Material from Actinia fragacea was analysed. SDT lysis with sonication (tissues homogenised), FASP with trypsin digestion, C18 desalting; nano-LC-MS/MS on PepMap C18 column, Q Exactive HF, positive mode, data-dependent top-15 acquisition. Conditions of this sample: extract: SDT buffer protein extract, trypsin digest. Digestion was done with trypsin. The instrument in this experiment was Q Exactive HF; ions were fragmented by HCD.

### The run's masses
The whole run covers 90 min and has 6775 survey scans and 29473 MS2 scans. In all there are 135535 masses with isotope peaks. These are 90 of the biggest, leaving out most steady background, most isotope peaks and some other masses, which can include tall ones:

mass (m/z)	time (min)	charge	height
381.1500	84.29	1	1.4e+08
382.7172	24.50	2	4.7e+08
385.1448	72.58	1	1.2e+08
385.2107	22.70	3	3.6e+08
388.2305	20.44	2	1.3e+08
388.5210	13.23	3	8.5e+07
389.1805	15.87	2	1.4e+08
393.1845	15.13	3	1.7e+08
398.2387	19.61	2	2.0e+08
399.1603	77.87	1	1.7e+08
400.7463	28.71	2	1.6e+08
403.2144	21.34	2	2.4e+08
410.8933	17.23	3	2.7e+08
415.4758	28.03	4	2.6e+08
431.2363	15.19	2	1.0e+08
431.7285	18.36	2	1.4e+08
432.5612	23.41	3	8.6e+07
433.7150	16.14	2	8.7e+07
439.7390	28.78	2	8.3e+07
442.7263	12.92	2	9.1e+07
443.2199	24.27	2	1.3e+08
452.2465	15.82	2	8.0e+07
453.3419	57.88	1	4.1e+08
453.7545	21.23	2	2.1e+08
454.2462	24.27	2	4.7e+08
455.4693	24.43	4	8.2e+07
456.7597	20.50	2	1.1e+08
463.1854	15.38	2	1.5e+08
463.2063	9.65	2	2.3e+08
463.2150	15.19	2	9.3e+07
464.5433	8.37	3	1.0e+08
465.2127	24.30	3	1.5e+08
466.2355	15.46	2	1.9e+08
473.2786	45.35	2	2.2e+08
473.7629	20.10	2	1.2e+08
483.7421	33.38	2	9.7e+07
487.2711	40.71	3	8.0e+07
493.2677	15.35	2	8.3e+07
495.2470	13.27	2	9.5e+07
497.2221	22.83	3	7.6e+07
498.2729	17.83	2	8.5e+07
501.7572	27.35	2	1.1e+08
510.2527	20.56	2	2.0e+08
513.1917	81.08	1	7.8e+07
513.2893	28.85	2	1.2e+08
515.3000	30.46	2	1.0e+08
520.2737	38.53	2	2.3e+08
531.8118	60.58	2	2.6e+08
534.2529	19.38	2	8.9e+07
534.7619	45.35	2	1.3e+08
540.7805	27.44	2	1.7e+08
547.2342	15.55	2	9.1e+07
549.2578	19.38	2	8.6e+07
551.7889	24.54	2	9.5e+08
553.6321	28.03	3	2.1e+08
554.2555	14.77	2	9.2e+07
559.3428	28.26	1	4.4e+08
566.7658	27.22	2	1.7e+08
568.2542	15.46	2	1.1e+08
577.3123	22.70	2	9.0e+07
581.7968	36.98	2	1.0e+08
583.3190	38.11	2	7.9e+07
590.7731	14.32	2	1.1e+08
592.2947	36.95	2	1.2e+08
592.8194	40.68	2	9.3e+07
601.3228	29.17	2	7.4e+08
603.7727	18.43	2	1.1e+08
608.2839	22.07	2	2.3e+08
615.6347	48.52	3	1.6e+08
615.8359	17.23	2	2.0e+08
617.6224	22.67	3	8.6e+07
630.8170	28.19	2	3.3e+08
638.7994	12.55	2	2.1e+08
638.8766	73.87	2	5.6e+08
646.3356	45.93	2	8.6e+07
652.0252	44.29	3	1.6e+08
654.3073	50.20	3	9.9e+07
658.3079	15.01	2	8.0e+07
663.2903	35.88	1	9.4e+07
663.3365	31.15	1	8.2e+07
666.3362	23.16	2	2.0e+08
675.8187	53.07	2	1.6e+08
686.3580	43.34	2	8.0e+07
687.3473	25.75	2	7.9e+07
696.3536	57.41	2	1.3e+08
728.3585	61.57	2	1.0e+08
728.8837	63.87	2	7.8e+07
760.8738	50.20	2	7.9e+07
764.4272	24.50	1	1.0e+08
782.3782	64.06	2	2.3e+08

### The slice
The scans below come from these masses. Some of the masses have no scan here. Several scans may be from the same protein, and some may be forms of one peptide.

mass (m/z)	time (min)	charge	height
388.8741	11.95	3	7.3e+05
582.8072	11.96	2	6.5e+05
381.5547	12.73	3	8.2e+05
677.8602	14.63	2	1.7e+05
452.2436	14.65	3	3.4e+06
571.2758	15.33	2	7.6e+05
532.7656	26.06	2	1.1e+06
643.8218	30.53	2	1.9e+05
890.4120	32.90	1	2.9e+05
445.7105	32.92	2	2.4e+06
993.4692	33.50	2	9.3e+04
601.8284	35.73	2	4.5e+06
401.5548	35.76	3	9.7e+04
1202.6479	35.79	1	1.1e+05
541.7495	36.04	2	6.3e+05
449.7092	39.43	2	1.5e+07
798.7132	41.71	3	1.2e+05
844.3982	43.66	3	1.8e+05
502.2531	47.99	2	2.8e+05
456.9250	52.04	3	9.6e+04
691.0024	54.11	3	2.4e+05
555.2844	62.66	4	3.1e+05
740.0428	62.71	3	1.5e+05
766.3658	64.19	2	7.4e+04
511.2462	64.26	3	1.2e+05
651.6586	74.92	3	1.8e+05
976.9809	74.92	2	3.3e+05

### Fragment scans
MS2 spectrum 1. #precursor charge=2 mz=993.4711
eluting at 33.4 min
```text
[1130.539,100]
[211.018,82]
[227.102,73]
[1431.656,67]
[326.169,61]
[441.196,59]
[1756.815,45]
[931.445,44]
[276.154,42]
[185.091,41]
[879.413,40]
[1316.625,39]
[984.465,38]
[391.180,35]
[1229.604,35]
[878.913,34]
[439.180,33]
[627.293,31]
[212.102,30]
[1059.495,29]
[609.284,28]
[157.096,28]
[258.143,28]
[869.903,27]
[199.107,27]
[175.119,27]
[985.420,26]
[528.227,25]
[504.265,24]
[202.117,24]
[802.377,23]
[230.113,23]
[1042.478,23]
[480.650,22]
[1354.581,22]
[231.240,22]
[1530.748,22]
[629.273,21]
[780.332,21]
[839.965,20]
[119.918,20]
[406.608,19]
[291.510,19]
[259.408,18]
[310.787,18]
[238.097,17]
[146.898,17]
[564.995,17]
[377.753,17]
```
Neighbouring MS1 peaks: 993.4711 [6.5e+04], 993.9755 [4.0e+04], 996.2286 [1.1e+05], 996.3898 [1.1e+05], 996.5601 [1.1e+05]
Sequences that fit: {"QTPEVDSVAQNQNALDEK": 0.99}
Fragment assignments: y2 +EK at 276.154; y3 +D at 391.180; y4 +L at 504.265; y8 at 931.445; y9 +Q at 1059.495; y10 +A at 1130.539; y11 +V at 1229.604; y12 +S at 1316.625; y13 +D at 1431.656; y14 +V at 1530.748; y16 +PE at 1756.815; y16(2+) at 878.913; b2 +QT at 230.113; y2-H2O at 258.143; y9-NH3 at 1042.478; y16-H2O(2+) at 869.903; b2-H2O at 212.102; b4-NH3 at 439.180; a2 at 202.117; precursor-H2O(2+) at 984.465; int. TP at 199.107; int. PE at 227.102; int. PEV at 326.169; int. PEVD at 441.196; int. PEVDS at 528.227; int. PEVDSV at 627.293; y16(2+) iso1 at 879.413

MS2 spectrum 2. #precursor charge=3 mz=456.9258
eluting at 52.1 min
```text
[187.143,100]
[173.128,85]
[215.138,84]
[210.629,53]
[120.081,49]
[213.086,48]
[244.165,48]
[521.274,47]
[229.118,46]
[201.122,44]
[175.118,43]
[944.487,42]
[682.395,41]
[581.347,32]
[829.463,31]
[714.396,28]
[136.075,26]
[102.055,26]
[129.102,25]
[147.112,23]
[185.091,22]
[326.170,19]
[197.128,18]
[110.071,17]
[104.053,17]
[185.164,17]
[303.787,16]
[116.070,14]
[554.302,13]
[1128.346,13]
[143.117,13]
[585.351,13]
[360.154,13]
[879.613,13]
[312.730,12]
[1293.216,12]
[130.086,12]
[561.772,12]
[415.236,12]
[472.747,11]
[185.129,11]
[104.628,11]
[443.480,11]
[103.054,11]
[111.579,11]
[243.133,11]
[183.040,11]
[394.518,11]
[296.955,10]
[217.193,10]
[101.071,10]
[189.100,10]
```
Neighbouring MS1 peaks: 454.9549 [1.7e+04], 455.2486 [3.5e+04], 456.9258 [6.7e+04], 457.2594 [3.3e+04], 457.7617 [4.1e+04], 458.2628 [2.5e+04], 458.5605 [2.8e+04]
Sequences that fit: {"TLIPDFTGHIVR": 0.99}
Fragment assignments: y1 +R at 175.118; y5 at 581.347; y6 +T at 682.395; y7 +F at 829.463; y7(2+) at 415.236; y8 +D at 944.487; y8(2+) at 472.747; y9(2+) +P at 521.274; b2 +TL at 215.138; b2-H2O at 197.128; a2 at 187.143; int. IPD at 326.170; int. PDF at 360.154; H immonium at 110.071; F immonium at 120.081

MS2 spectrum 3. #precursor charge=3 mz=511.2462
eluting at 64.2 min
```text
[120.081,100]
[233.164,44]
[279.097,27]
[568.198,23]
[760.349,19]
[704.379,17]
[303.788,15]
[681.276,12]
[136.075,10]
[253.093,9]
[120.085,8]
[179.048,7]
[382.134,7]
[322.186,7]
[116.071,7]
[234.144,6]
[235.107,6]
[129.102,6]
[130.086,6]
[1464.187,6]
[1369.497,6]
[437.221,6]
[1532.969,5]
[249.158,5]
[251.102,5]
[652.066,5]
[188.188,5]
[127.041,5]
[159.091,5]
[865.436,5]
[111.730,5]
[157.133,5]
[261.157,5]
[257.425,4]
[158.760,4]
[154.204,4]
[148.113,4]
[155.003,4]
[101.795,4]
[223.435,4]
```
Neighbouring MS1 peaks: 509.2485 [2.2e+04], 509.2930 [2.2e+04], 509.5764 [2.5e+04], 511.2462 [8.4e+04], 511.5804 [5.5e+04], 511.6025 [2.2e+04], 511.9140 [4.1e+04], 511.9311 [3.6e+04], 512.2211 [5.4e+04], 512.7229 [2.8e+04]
Sequences that fit: {"DHEADIFDELISK": 0.99}
Fragment assignments: y2 +SK at 234.144; y6 at 704.379; b2 +DH at 253.093; b3 +E at 382.134; b5 +AD at 568.198; b6 +I at 681.276; y1-H2O at 129.102; y1-NH3 at 130.086; int. IF-CO at 233.164; int. IF at 261.157; F immonium at 120.081

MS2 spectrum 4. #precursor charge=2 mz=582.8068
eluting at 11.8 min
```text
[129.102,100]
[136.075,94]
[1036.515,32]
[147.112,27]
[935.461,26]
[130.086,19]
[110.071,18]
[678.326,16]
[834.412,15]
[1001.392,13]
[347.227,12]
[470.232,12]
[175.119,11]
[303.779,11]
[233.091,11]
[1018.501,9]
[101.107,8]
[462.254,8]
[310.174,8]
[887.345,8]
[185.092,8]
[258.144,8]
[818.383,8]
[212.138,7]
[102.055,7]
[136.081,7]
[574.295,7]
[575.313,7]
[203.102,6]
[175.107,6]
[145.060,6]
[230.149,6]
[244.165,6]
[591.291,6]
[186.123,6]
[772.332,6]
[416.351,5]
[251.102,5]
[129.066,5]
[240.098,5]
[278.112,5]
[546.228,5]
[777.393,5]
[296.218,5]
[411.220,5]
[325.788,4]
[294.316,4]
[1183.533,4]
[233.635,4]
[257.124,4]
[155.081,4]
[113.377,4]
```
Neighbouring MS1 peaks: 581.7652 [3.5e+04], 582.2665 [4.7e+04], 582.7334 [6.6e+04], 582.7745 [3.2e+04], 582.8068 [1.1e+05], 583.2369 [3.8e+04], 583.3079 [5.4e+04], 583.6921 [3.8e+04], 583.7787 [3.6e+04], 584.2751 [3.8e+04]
Sequences that fit: {"KTTGVSEDSLK": 0.99}
Fragment assignments: y1 +K at 147.112; y3 +SL at 347.227; y4 +D at 462.254; y5 +E at 591.291; y6 +S at 678.326; y7 +V at 777.393; y8 +G at 834.412; y9 +T at 935.461; y10 +T at 1036.515; b2 +KT at 230.149; b8 at 818.383; b10 +SL at 1018.501; y1-H2O at 129.102; y1-NH3 at 130.086; b2-H2O at 212.138; a1 at 101.107; precursor-NH3(2+) at 574.295; int. TGV at 258.144; E immonium at 102.055

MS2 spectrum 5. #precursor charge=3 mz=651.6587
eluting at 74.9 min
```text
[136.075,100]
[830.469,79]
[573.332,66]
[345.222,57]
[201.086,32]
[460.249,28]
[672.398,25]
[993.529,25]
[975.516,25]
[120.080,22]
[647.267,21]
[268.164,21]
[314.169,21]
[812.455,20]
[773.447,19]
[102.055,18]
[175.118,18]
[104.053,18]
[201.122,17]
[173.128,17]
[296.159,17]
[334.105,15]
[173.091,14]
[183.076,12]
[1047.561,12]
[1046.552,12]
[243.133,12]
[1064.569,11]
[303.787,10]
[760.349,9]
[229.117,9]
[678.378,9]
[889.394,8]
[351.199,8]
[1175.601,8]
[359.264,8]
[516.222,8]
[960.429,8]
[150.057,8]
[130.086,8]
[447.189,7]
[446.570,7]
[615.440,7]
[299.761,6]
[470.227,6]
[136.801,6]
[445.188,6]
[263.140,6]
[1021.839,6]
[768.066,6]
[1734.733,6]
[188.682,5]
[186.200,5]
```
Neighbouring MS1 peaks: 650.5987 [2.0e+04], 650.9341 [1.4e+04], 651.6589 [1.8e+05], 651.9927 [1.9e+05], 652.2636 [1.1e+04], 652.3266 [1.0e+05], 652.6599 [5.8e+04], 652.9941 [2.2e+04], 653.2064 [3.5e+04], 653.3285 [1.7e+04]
Sequences that fit: {"EAIMSDLEAYGTVIDGLR": 0.99}
Fragment assignments: y1 +R at 175.118; y3 +GL at 345.222; y4 +D at 460.249; y5 +I at 573.332; y6 +V at 672.398; y7 +T at 773.447; y8 +G at 830.469; y9 +Y at 993.529; y10 +A at 1064.569; b2 +EA at 201.086; b3 +I at 314.169; b6 +MSD at 647.267; b7 +L at 760.349; b8 +E at 889.394; b9 +A at 960.429; y8-H2O at 812.455; y9-H2O at 975.516; y10-H2O at 1046.552; y11-H2O at 1175.601; b2-H2O at 183.076; b3-H2O at 296.159; a1 at 102.055; a2 at 173.091; int. TV-CO at 173.128; int. TV at 201.122; int. DL at 229.117; int. LE at 243.133; int. MSD at 334.105; int. SDLE at 445.188; int. IMSD at 447.189; M immonium at 104.053; Y immonium at 136.075; y10-H2O iso1 at 1047.561

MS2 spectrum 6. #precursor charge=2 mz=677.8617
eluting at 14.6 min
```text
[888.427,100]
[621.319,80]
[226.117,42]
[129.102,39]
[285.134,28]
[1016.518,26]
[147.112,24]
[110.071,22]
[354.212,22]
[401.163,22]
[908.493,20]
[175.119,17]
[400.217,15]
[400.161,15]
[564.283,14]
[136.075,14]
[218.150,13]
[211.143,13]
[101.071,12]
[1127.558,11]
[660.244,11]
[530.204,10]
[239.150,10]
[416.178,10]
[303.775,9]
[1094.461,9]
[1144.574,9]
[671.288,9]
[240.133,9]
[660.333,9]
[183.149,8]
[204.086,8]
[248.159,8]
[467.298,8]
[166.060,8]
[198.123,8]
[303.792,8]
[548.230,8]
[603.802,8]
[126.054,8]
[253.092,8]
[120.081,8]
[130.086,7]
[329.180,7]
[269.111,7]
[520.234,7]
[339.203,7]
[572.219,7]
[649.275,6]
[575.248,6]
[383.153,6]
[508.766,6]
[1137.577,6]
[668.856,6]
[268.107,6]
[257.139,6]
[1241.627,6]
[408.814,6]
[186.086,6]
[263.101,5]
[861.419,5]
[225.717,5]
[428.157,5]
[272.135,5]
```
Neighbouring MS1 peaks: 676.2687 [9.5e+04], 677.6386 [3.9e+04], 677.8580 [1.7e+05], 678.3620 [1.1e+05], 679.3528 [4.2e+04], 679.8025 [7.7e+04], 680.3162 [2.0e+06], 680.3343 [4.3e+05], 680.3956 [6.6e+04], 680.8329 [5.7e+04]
Sequences that fit: {"IPQKPSEEEVAK": 0.99}
Fragment assignments: y1 +K at 147.112; y2 +A at 218.150; y8 at 888.427; y9 +K at 1016.518; y9(2+) at 508.766; y10 +Q at 1144.574; y11 +P at 1241.627; y11(2+) at 621.319; b2 +IP at 211.143; b3 +Q at 339.203; b4 +K at 467.298; b10 at 1137.577; y1-H2O at 129.102; y1-NH3 at 130.086; y10-NH3 at 1127.558; y10-NH3(2+) at 564.283; a2 at 183.149; precursor-H2O(2+) at 668.856; int. PQK at 354.212; int. PSEEE at 572.219; int. PSEEEV at 671.288; Q immonium at 101.071

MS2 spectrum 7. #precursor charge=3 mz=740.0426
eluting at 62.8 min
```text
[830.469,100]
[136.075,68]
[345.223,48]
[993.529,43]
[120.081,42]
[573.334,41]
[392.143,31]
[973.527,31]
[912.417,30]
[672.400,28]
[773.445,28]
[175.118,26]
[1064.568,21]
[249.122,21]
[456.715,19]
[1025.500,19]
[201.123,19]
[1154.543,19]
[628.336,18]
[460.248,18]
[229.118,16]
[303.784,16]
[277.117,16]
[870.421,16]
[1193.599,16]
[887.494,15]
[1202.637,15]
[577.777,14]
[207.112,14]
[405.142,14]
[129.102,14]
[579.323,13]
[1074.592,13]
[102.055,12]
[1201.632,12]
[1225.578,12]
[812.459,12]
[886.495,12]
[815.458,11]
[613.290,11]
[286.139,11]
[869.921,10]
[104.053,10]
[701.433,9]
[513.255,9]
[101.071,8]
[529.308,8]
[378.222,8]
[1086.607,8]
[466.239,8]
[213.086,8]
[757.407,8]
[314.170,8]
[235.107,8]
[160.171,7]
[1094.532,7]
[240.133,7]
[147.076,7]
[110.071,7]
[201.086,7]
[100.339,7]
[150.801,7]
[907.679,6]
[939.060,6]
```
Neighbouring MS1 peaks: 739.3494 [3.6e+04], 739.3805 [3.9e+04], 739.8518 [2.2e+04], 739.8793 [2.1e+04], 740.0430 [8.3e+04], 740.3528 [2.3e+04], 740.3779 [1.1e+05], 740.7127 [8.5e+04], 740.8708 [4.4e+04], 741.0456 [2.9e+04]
Compared with scan 5, the neutral mass is about 265.15 Da heavier. The peaks in common include scan 5's y3, y4, y5, y6, y7, y8, y9 and y10. Moved by the same mass: scan 5's b2 to 466.239 (b4 here), b3 to 579.323 (b5 here), b6 to 912.417 (b8 here), b7 to 1025.500 (b9 here), b8 to 1154.543 (b10 here).
Sequences that fit: {"KHEAIMSDLEAYGTVIDGLR": 0.99}
Fragment assignments: y1 +R at 175.118; y3 +GL at 345.223; y4 +D at 460.248; y5 +I at 573.334; y6 +V at 672.400; y7 +T at 773.445; y8 +G at 830.469; y9 +Y at 993.529; y10 +A at 1064.568; y11 +E at 1193.599; b4 at 466.239; b5 +I at 579.323; b8 +MSD at 912.417; b8(2+) at 456.715; b9 +L at 1025.500; b9(2+) at 513.255; b10 +E at 1154.543; b10(2+) at 577.777; b11 +A at 1225.578; b11(2+) at 613.290; y7-H2O(2+) at 378.222; y8-H2O at 812.459; int. EA at 201.086; int. TV at 201.123; int. AY-CO at 207.112; int. DL at 229.118; int. AY at 235.107; int. IDG at 286.139; int. EAI at 314.170; E immonium at 102.055; M immonium at 104.053; H immonium at 110.071; Y immonium at 136.075

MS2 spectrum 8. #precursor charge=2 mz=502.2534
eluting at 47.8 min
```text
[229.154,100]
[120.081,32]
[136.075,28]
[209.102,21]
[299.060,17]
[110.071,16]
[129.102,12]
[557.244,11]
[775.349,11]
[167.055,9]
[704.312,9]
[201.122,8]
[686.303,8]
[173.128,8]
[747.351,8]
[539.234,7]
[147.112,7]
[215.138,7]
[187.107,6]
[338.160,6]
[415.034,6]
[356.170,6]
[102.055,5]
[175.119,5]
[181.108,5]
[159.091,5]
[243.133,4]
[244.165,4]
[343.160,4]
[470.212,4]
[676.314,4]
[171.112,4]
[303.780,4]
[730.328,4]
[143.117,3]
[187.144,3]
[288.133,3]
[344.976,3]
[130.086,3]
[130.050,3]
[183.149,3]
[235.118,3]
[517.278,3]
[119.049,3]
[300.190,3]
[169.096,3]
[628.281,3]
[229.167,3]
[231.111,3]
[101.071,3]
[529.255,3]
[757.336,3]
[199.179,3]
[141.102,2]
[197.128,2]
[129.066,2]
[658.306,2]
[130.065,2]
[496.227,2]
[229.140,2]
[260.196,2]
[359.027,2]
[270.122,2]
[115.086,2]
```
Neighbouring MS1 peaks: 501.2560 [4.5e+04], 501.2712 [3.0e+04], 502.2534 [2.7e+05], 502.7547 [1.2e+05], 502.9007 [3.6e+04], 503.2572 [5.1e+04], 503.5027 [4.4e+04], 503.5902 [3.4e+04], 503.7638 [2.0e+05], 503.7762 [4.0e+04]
Sequences that fit: {"HAFNSFAPL": 0.99}
Fragment assignments: y2 +PL at 229.154; y3 +A at 300.190; b2 +HA at 209.102; b3 +F at 356.170; b4 +N at 470.212; b5 +S at 557.244; b6 +F at 704.312; b7 +A at 775.349; b3-H2O at 338.160; b5-H2O at 539.234; b5-H2O(2+) at 270.122; b6-H2O at 686.303; b7-H2O at 757.336; a2 at 181.108; a6 at 676.314; a7 at 747.351; int. AP-CO at 141.102; int. AP at 169.096; H immonium at 110.071; F immonium at 120.081

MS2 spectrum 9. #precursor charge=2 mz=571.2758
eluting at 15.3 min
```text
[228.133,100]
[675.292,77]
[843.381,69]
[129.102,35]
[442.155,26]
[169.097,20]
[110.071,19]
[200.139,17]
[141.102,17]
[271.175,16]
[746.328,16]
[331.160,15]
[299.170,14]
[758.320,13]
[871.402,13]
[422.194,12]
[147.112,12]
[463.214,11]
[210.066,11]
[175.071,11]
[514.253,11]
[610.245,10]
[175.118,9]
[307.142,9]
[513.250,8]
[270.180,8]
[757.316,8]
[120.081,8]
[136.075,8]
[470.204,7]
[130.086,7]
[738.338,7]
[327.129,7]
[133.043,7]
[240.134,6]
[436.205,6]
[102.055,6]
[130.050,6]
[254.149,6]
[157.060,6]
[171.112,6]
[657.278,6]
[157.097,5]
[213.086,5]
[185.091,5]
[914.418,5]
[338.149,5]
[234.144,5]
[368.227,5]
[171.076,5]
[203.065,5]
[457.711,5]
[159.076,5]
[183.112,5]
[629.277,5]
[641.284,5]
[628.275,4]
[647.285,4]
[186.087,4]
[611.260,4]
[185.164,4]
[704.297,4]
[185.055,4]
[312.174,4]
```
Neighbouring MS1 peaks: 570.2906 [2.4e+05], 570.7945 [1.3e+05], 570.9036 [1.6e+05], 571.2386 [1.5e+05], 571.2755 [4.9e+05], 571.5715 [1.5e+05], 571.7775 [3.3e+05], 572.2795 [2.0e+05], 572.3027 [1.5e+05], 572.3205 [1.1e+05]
Sequences that fit: {"GGLAPAPDNDKS": 0.99}
Fragment assignments: y2 +KS at 234.144; y4 +ND at 463.214; y6 +PD at 675.292; y6(2+) at 338.149; y7 +A at 746.328; y8 +P at 843.381; y8(2+) at 422.194; y9 +A at 914.418; y9(2+) at 457.711; y10(2+) +L at 514.253; b3 +GGL at 228.133; b4 +A at 299.170; y3-H2O at 331.160; y6-H2O at 657.278; a3 at 200.139; a4 at 271.175; int. AP-CO at 141.102; int. AP at 169.097; int. GL at 171.112; int. PD-CO at 185.091; int. PD at 213.086; int. APA at 240.134; int. PDN at 327.129; int. PDND at 442.155; int. PAPDND at 610.245

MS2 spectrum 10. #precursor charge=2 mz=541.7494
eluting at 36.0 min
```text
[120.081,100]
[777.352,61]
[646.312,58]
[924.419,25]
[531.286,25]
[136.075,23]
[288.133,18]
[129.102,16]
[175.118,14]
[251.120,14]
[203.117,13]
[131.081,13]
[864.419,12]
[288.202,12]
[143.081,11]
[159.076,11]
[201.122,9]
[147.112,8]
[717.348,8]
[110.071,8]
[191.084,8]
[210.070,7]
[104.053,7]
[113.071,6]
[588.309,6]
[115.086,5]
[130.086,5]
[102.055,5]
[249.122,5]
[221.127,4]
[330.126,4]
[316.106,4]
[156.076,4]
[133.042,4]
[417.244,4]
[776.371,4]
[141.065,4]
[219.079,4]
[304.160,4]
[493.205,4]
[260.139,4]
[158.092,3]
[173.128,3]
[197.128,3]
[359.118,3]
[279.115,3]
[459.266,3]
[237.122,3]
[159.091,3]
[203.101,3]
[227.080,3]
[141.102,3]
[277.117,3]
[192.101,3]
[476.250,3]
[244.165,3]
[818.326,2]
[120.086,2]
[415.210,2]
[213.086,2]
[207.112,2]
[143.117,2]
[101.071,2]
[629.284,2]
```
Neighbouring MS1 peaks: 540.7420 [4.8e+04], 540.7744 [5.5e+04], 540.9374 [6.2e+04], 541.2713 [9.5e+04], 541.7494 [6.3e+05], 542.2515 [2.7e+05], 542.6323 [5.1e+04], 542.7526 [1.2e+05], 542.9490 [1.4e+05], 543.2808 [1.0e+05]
Sequences that fit: {"GTFMDNELR": 0.99}
Fragment assignments: y1 +R at 175.118; y2 +L at 288.202; y3 +E at 417.244; y4 +N at 531.286; y5 +D at 646.312; y6 +M at 777.352; y7 +F at 924.419; b2 +GT at 159.076; y1-NH3 at 158.092; y5-NH3 at 629.284; b2-H2O at 141.065; b3-H2O at 288.133; a2 at 131.081; int. TF-CO at 221.127; int. TF at 249.122; int. FM-CO at 251.120; int. FM at 279.115; int. DNE at 359.118; E immonium at 102.055; M immonium at 104.053; F immonium at 120.081

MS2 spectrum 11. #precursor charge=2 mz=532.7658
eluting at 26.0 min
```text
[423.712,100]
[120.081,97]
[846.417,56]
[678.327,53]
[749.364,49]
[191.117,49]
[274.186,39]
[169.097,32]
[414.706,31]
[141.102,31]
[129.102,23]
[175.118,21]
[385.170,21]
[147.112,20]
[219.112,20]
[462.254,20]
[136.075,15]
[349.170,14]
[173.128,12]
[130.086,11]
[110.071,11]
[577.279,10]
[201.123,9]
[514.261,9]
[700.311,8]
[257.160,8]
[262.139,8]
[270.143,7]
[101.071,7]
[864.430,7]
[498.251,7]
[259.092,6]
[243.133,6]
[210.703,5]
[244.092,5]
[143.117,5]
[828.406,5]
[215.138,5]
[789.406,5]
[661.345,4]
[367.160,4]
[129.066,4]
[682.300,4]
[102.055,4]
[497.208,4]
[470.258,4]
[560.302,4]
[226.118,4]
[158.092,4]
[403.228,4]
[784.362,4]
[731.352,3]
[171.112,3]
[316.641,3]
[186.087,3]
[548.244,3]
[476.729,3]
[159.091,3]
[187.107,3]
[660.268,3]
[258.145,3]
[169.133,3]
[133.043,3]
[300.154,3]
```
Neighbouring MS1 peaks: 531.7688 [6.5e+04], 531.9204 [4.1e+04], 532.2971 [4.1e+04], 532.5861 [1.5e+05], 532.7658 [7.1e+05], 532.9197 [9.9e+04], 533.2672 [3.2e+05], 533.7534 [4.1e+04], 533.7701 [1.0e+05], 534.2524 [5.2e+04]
Sequences that fit: {"FAPATDISDK": 0.99}
Fragment assignments: y1 +K at 147.112; y2 +D at 262.139; y3 +S at 349.170; y4 +I at 462.254; y5 +D at 577.279; y6 +T at 678.327; y7 +A at 749.364; y8 +P at 846.417; y8(2+) at 423.712; b2 +FA at 219.112; y1-H2O at 129.102; y1-NH3 at 130.086; y7-H2O at 731.352; y8-H2O at 828.406; y8-H2O(2+) at 414.706; a2 at 191.117; int. AP-CO at 141.102; int. AP at 169.097; int. IS-CO at 173.128; int. IS at 201.123; int. PAT at 270.143; int. PATD at 385.170; int. PATDI at 498.251; F immonium at 120.081

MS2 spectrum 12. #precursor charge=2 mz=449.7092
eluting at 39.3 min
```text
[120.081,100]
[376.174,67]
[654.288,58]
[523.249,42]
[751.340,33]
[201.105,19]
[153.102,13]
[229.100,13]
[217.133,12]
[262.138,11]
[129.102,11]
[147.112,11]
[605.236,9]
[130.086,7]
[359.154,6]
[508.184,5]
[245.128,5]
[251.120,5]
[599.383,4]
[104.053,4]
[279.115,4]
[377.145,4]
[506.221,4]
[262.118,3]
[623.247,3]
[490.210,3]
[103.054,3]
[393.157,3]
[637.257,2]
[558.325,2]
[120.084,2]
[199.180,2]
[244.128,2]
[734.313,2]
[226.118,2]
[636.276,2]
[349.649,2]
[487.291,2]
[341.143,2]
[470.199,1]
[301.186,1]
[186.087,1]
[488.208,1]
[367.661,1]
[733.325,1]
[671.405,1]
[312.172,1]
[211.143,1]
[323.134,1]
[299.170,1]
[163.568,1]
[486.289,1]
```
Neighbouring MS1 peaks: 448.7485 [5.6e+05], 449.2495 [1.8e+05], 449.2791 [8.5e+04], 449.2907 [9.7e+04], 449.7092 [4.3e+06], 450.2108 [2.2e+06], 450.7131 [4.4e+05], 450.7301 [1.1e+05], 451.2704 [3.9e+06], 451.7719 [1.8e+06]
Sequences that fit: {"FPMFNDK": 0.99}
Fragment assignments: y1 +K at 147.112; y2 +D at 262.138; y4 +FN at 523.249; y5 +M at 654.288; y6 +P at 751.340; b2 +FP at 245.128; y1-H2O at 129.102; y1-NH3 at 130.086; y2-H2O at 244.128; y3-NH3 at 359.154; y4-NH3 at 506.221; y5-H2O at 636.276; y5-NH3 at 637.257; y6-H2O at 733.325; y6-NH3 at 734.313; y6-NH3(2+) at 367.661; a2 at 217.133; int. PM-CO at 201.105; int. PM at 229.100; int. MF-CO at 251.120; int. FN at 262.118; int. MF at 279.115; int. FND at 377.145; int. MFN at 393.157; int. PMFN at 490.210; int. MFND at 508.184; int. PMFND at 605.236; M immonium at 104.053; F immonium at 120.081

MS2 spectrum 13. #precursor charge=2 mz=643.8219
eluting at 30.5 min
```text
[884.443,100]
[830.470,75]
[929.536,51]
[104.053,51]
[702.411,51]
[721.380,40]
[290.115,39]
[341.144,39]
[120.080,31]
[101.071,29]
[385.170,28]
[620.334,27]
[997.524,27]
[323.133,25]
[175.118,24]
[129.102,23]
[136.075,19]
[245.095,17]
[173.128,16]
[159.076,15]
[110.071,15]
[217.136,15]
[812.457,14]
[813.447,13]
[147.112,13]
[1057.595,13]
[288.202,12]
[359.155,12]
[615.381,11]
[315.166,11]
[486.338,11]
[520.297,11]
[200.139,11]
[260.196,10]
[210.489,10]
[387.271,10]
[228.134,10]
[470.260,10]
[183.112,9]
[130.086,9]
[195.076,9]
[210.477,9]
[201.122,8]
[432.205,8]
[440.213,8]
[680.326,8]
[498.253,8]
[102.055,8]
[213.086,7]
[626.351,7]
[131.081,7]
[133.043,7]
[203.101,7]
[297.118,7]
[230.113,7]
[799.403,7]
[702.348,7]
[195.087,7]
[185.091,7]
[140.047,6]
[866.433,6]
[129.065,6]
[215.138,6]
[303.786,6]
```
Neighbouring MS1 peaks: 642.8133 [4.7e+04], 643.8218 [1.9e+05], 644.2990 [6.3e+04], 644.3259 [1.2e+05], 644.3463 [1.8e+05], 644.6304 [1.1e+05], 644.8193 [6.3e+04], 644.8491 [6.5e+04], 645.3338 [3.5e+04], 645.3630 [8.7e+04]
Sequences that fit: {"SAMIYTGSTTVR": 0.99}
Fragment assignments: y1 +R at 175.118; y6 at 620.334; y7 +T at 721.380; y8 +Y at 884.443; y9 +I at 997.524; b2 +SA at 159.076; b3 +M at 290.115; y8-H2O at 866.433; a2 at 131.081; M immonium at 104.053; Y immonium at 136.075
Probable co-eluting peptide: ETQVQSEVVLR (2+), giving y2 at 288.202; b3 at 359.155; y3 at 387.271; y4 at 486.338; y5 at 615.381; y6 at 702.411; y7 at 830.470; y8 at 929.536; y9 at 1057.595

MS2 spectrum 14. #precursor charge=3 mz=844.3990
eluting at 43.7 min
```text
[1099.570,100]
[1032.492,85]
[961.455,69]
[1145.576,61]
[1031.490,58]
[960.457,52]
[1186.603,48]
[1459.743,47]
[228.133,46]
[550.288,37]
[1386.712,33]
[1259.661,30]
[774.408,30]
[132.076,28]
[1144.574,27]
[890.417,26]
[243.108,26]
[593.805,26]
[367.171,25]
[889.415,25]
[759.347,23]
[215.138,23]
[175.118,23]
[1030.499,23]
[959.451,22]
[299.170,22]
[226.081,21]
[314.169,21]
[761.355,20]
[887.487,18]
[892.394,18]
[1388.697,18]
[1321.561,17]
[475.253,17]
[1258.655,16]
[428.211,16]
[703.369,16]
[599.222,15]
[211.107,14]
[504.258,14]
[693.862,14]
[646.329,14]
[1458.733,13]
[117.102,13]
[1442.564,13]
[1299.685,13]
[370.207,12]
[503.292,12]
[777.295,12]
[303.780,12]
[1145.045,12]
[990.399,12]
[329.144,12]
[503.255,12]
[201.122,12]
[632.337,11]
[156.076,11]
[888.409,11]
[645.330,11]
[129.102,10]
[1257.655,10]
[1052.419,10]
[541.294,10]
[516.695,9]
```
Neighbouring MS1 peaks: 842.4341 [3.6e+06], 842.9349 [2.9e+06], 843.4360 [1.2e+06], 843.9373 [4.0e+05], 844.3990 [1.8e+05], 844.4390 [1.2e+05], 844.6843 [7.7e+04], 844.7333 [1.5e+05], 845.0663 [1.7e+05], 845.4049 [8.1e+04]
Sequences that fit: {"NQNDSDQTEISLSPDLAAEEAKR": 0.99}
Fragment assignments: y1 +R at 175.118; y4 +EAK at 503.292; y5 +E at 632.337; y6 +A at 703.369; y7 +A at 774.408; y8 +L at 887.487; y10 +PD at 1099.570; y10(2+) at 550.288; y11 +S at 1186.603; y11(2+) at 593.805; y12 +L at 1299.685; y13 +S at 1386.712; y13(2+) at 693.862; y19(2+) at 1030.499; y21(2+) +ND at 1145.045; b2 +NQ at 243.108; b2-NH3 at 226.081

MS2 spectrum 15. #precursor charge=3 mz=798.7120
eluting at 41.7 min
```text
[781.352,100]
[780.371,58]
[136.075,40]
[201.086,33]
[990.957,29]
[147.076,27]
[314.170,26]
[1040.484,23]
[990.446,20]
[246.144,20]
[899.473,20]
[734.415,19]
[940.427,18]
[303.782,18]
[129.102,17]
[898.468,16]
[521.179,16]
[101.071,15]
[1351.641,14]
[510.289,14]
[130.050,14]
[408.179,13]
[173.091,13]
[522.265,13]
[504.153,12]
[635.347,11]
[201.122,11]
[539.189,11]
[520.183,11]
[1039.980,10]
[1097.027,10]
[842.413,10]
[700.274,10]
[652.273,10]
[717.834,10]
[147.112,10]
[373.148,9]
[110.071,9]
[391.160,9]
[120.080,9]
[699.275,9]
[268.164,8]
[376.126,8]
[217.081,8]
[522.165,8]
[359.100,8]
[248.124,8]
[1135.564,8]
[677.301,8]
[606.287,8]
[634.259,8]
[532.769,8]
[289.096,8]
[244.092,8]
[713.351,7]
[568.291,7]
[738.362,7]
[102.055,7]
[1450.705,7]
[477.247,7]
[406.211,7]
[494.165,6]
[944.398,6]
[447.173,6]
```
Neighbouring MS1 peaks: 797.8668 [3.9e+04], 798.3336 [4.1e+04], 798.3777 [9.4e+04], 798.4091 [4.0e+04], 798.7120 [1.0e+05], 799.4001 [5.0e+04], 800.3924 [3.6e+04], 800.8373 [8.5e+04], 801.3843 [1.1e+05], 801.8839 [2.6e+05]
Sequences that fit: {"EAIVTSEEVGKDYEHVEAMQK as its M+2 isotope": 0.90}
Fragment assignments: y1 +K at 147.112; y3 +MQ at 406.211; y4 +A at 477.247; y5 +E at 606.287; y7 +HV at 842.413; y12(2+) at 717.834; y17(2+) at 990.446; y18(2+) +V at 1039.980; b2 +EA at 201.086; b3 +I at 314.170; y1-H2O at 129.102; a1 at 102.055; a2 at 173.091; int. TSEE at 447.173; Q immonium at 101.071; H immonium at 110.071; Y immonium at 136.075; y18(2+) iso1 at 1040.484

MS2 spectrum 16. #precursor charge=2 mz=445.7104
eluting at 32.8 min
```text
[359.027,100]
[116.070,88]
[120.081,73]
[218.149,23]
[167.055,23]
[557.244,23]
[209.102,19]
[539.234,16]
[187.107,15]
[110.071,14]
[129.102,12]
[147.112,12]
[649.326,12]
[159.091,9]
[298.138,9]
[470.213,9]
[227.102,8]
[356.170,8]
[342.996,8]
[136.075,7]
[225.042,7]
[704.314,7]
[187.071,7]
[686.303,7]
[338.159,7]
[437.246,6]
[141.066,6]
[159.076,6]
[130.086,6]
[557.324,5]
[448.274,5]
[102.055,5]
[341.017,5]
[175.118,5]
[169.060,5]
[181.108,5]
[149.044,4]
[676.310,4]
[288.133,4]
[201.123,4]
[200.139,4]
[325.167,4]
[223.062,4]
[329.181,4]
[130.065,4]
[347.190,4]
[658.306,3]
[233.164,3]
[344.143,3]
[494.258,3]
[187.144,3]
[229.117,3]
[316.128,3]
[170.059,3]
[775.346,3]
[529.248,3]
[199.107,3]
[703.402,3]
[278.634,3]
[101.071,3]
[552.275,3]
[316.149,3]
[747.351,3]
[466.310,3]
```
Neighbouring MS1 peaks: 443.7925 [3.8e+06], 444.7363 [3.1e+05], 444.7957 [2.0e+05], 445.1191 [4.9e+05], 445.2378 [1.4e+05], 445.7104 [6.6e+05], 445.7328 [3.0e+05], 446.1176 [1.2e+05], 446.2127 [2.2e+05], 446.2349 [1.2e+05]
Relative to scan 8, the neutral mass is about 113.09 Da lighter. Recurring here: scan 8's b2, b3, b4, b5, b6 and b7. Moved by the same mass: scan 8's y2 to 116.070 (y1 here), y3 to 187.107 (y2 here).
Sequences that fit: {"HAFNSFAP": 0.99}
Fragment assignments: y1 +P at 116.070; y2 +A at 187.107; b2 +HA at 209.102; b3 +F at 356.170; b4 +N at 470.213; b5 +S at 557.244; b6 +F at 704.314; b7 +A at 775.346; b3-H2O at 338.159; b5-H2O at 539.234; b6-H2O at 686.303; b6-NH3(2+) at 344.143; a2 at 181.108; a5 at 529.248; a7 at 747.351; H immonium at 110.071; F immonium at 120.081

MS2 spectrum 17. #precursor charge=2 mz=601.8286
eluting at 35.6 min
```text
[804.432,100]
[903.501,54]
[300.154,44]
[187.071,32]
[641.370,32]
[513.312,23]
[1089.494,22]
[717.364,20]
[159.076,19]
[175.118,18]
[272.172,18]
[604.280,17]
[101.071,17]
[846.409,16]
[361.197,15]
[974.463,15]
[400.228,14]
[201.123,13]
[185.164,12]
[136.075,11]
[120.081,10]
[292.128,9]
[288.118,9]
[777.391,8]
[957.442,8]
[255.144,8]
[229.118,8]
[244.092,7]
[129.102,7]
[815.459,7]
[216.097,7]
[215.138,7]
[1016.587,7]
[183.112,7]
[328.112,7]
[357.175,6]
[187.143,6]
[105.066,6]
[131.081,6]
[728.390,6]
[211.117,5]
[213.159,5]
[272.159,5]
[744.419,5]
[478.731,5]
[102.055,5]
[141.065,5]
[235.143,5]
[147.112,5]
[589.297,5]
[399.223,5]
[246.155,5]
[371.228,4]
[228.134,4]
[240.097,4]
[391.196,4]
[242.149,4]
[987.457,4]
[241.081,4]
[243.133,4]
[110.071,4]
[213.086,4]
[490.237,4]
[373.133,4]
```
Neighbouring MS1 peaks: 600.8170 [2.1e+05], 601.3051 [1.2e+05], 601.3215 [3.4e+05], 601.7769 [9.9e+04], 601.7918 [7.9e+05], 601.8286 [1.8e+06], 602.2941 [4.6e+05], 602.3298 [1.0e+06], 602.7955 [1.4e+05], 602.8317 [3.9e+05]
Sequences that fit: {"GEIVYQIQPR": 0.99}
Fragment assignments: y1 +R at 175.118; y2 +P at 272.172; y3 +Q at 400.228; y4 +I at 513.312; y5 +Q at 641.370; y6 +Y at 804.432; y7 +V at 903.501; y8 +I at 1016.587; b2 +GE at 187.071; b3 +I at 300.154; b4 +V at 399.223; y2-NH3 at 255.144; a2 at 159.076; a3 at 272.159; a4 at 371.228; int. IV-CO at 185.164; int. IV at 213.159; int. EI-CO at 215.138; int. QI at 242.149; int. EI at 243.133; int. YQ at 292.128; int. VYQ at 391.196; Q immonium at 101.071; E immonium at 102.055; Y immonium at 136.075
Probable co-eluting peptide: IDQEINEWR (2+), giving b2 at 229.118; b3 at 357.175; y2 at 361.197; y3 at 490.237; y4 at 604.280; y5 at 717.364; y6 at 846.409; y7 at 974.463; y8 at 1089.494

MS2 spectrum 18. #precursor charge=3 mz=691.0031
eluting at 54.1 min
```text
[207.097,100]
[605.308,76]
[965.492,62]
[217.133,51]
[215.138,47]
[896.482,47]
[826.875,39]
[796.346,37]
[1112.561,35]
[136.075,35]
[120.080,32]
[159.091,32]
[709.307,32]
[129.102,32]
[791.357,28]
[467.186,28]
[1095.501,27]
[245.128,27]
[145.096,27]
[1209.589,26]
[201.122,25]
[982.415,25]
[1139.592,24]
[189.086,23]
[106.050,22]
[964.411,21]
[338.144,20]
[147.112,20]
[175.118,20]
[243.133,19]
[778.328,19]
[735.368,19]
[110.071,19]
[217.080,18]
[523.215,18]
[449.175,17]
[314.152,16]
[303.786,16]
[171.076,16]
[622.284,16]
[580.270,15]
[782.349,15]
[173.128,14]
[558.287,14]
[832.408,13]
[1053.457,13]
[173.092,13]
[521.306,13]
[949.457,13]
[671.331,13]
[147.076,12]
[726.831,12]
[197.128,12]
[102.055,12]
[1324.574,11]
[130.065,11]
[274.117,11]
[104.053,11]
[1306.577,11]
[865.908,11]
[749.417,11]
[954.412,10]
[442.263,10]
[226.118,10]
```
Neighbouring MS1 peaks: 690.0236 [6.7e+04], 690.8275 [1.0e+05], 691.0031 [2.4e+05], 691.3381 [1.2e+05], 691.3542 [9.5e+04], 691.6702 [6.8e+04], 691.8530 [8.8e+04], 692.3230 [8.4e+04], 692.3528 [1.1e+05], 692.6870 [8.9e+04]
Sequences that fit: {"EAHELESWINDKEAIVTS": 0.99}
Fragment assignments: y1 +S at 106.050; y2 +T at 207.097; b3 +EAH at 338.144; b4 +E at 467.186; b5 +L at 580.270; b6 +E at 709.307; b7 +S at 796.346; b8 +W at 982.415; b9 +I at 1095.501; b11 +ND at 1324.574; b12(2+) +K at 726.831; b13(2+) +E at 791.357; b14(2+) +A at 826.875; y2-H2O at 189.086; b4-H2O at 449.175; b7-H2O at 778.328; b8-H2O at 964.411; b11-H2O at 1306.577; b13-H2O(2+) at 782.349; a1 at 102.055; a2 at 173.092; int. KEAI at 442.263; H immonium at 110.071; W immonium at 159.091

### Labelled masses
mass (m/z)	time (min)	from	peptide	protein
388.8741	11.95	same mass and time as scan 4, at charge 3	KTTGVSEDSLK	Spectrin alpha chain, non-erythrocytic 1-like (A0A6P8J9G7)
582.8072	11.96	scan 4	KTTGVSEDSLK	Spectrin alpha chain, non-erythrocytic 1-like (A0A6P8J9G7)
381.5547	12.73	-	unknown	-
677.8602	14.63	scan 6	IPQKPSEEEVAK	Neutral and basic amino acid transport protein rBAT-like (A0A6P8ITS1)
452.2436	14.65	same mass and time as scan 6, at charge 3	IPQKPSEEEVAK	Neutral and basic amino acid transport protein rBAT-like (A0A6P8ITS1)
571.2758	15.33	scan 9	GGLAPAPDNDKS	Tumor protein D54-like isoform X2 (A0A6P8HK14)
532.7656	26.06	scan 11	FAPATDISDK	Spectrin alpha chain, non-erythrocytic 1-like (A0A6P8J9G7)
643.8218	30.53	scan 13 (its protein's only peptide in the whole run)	SAMIYTGSTTVR	Uncharacterized protein LOC116307616 (A0A6P8JA98) (rests on one peptide)
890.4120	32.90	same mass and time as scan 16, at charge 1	HAFNSFAP	Skeletal aspartic acid-rich protein 2-like isoform X1 (A0A6P8IFK8)
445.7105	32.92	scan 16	HAFNSFAP	Skeletal aspartic acid-rich protein 2-like isoform X1 (A0A6P8IFK8)
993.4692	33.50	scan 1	QTPEVDSVAQNQNALDEK	Spectrin alpha chain, non-erythrocytic 1-like (A0A6P8J9G7)
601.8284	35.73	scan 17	GEIVYQIQPR	Neutral and basic amino acid transport protein rBAT-like (A0A6P8ITS1)
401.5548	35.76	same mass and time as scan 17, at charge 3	GEIVYQIQPR	Neutral and basic amino acid transport protein rBAT-like (A0A6P8ITS1)
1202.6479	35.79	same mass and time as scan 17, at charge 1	GEIVYQIQPR	Neutral and basic amino acid transport protein rBAT-like (A0A6P8ITS1)
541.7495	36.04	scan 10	GTFMDNELR	Uncharacterized protein LOC116298347 (A0A6P8I421)
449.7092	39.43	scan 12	FPMFNDK	Skeletal aspartic acid-rich protein 2-like isoform X1 (A0A6P8IFK8)
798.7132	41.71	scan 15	EAIVTSEEVGKDYEHVEAMQK as its M+2 isotope	Spectrin alpha chain, non-erythrocytic 1-like (A0A6P8J9G7)
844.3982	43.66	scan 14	NQNDSDQTEISLSPDLAAEEAKR	Tumor protein D54-like isoform X2 (A0A6P8HK14)
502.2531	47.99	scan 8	HAFNSFAPL	Skeletal aspartic acid-rich protein 2-like isoform X1 (A0A6P8IFK8)
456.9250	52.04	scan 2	TLIPDFTGHIVR	Uncharacterized protein LOC116298347 (A0A6P8I421)
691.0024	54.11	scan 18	EAHELESWINDKEAIVTS	Spectrin alpha chain, non-erythrocytic 1-like (A0A6P8J9G7)
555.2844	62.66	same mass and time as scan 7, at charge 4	KHEAIMSDLEAYGTVIDGLR	Spectrin alpha chain, non-erythrocytic 1-like (A0A6P8J9G7)
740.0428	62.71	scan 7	KHEAIMSDLEAYGTVIDGLR	Spectrin alpha chain, non-erythrocytic 1-like (A0A6P8J9G7)
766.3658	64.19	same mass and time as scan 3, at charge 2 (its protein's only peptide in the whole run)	DHEADIFDELISK	cAMP-regulated phosphoprotein 21-like (A0A6P8J2X5) (rests on one peptide)
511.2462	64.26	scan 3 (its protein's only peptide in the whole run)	DHEADIFDELISK	cAMP-regulated phosphoprotein 21-like (A0A6P8J2X5) (rests on one peptide)
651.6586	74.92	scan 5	EAIMSDLEAYGTVIDGLR	Spectrin alpha chain, non-erythrocytic 1-like (A0A6P8J9G7)
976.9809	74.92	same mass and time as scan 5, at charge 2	EAIMSDLEAYGTVIDGLR	Spectrin alpha chain, non-erythrocytic 1-like (A0A6P8J9G7)

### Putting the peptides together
- Scans 1, 4, 5, 7, 11, 15 and 18: 7 peptides of Spectrin alpha chain, non-erythrocytic 1-like (LOC116308157, A0A6P8J9G7, Actinia tenebrosa). These scans cover residues 934-953, 962-971, 1038-1055, 1082-1114 and 2256-2266 of its 2414 residues.
- Scans 2 and 10: 2 peptides of Uncharacterized protein LOC116298347 (LOC116298347, A0A6P8I421, Actinia tenebrosa). These scans cover residues 101-112 and 322-330 of its 334 residues.
- Scans 6 and 17: 2 peptides of Neutral and basic amino acid transport protein rBAT-like (LOC116304662, A0A6P8ITS1, Actinia tenebrosa). These scans cover residues 27-38 and 84-93 of its 568 residues.
- Scans 8, 12 and 16: 3 peptides of Skeletal aspartic acid-rich protein 2-like isoform X1 (LOC116300756, A0A6P8IFK8, Actinia tenebrosa). These scans cover residues 88-96 and 261-267 of its 322 residues.
- Scans 9 and 14: 2 peptides of Tumor protein D54-like isoform X2 (LOC116290092, A0A6P8HK14, Actinia tenebrosa). These scans cover residues 19-41 and 198-209 of its 209 residues.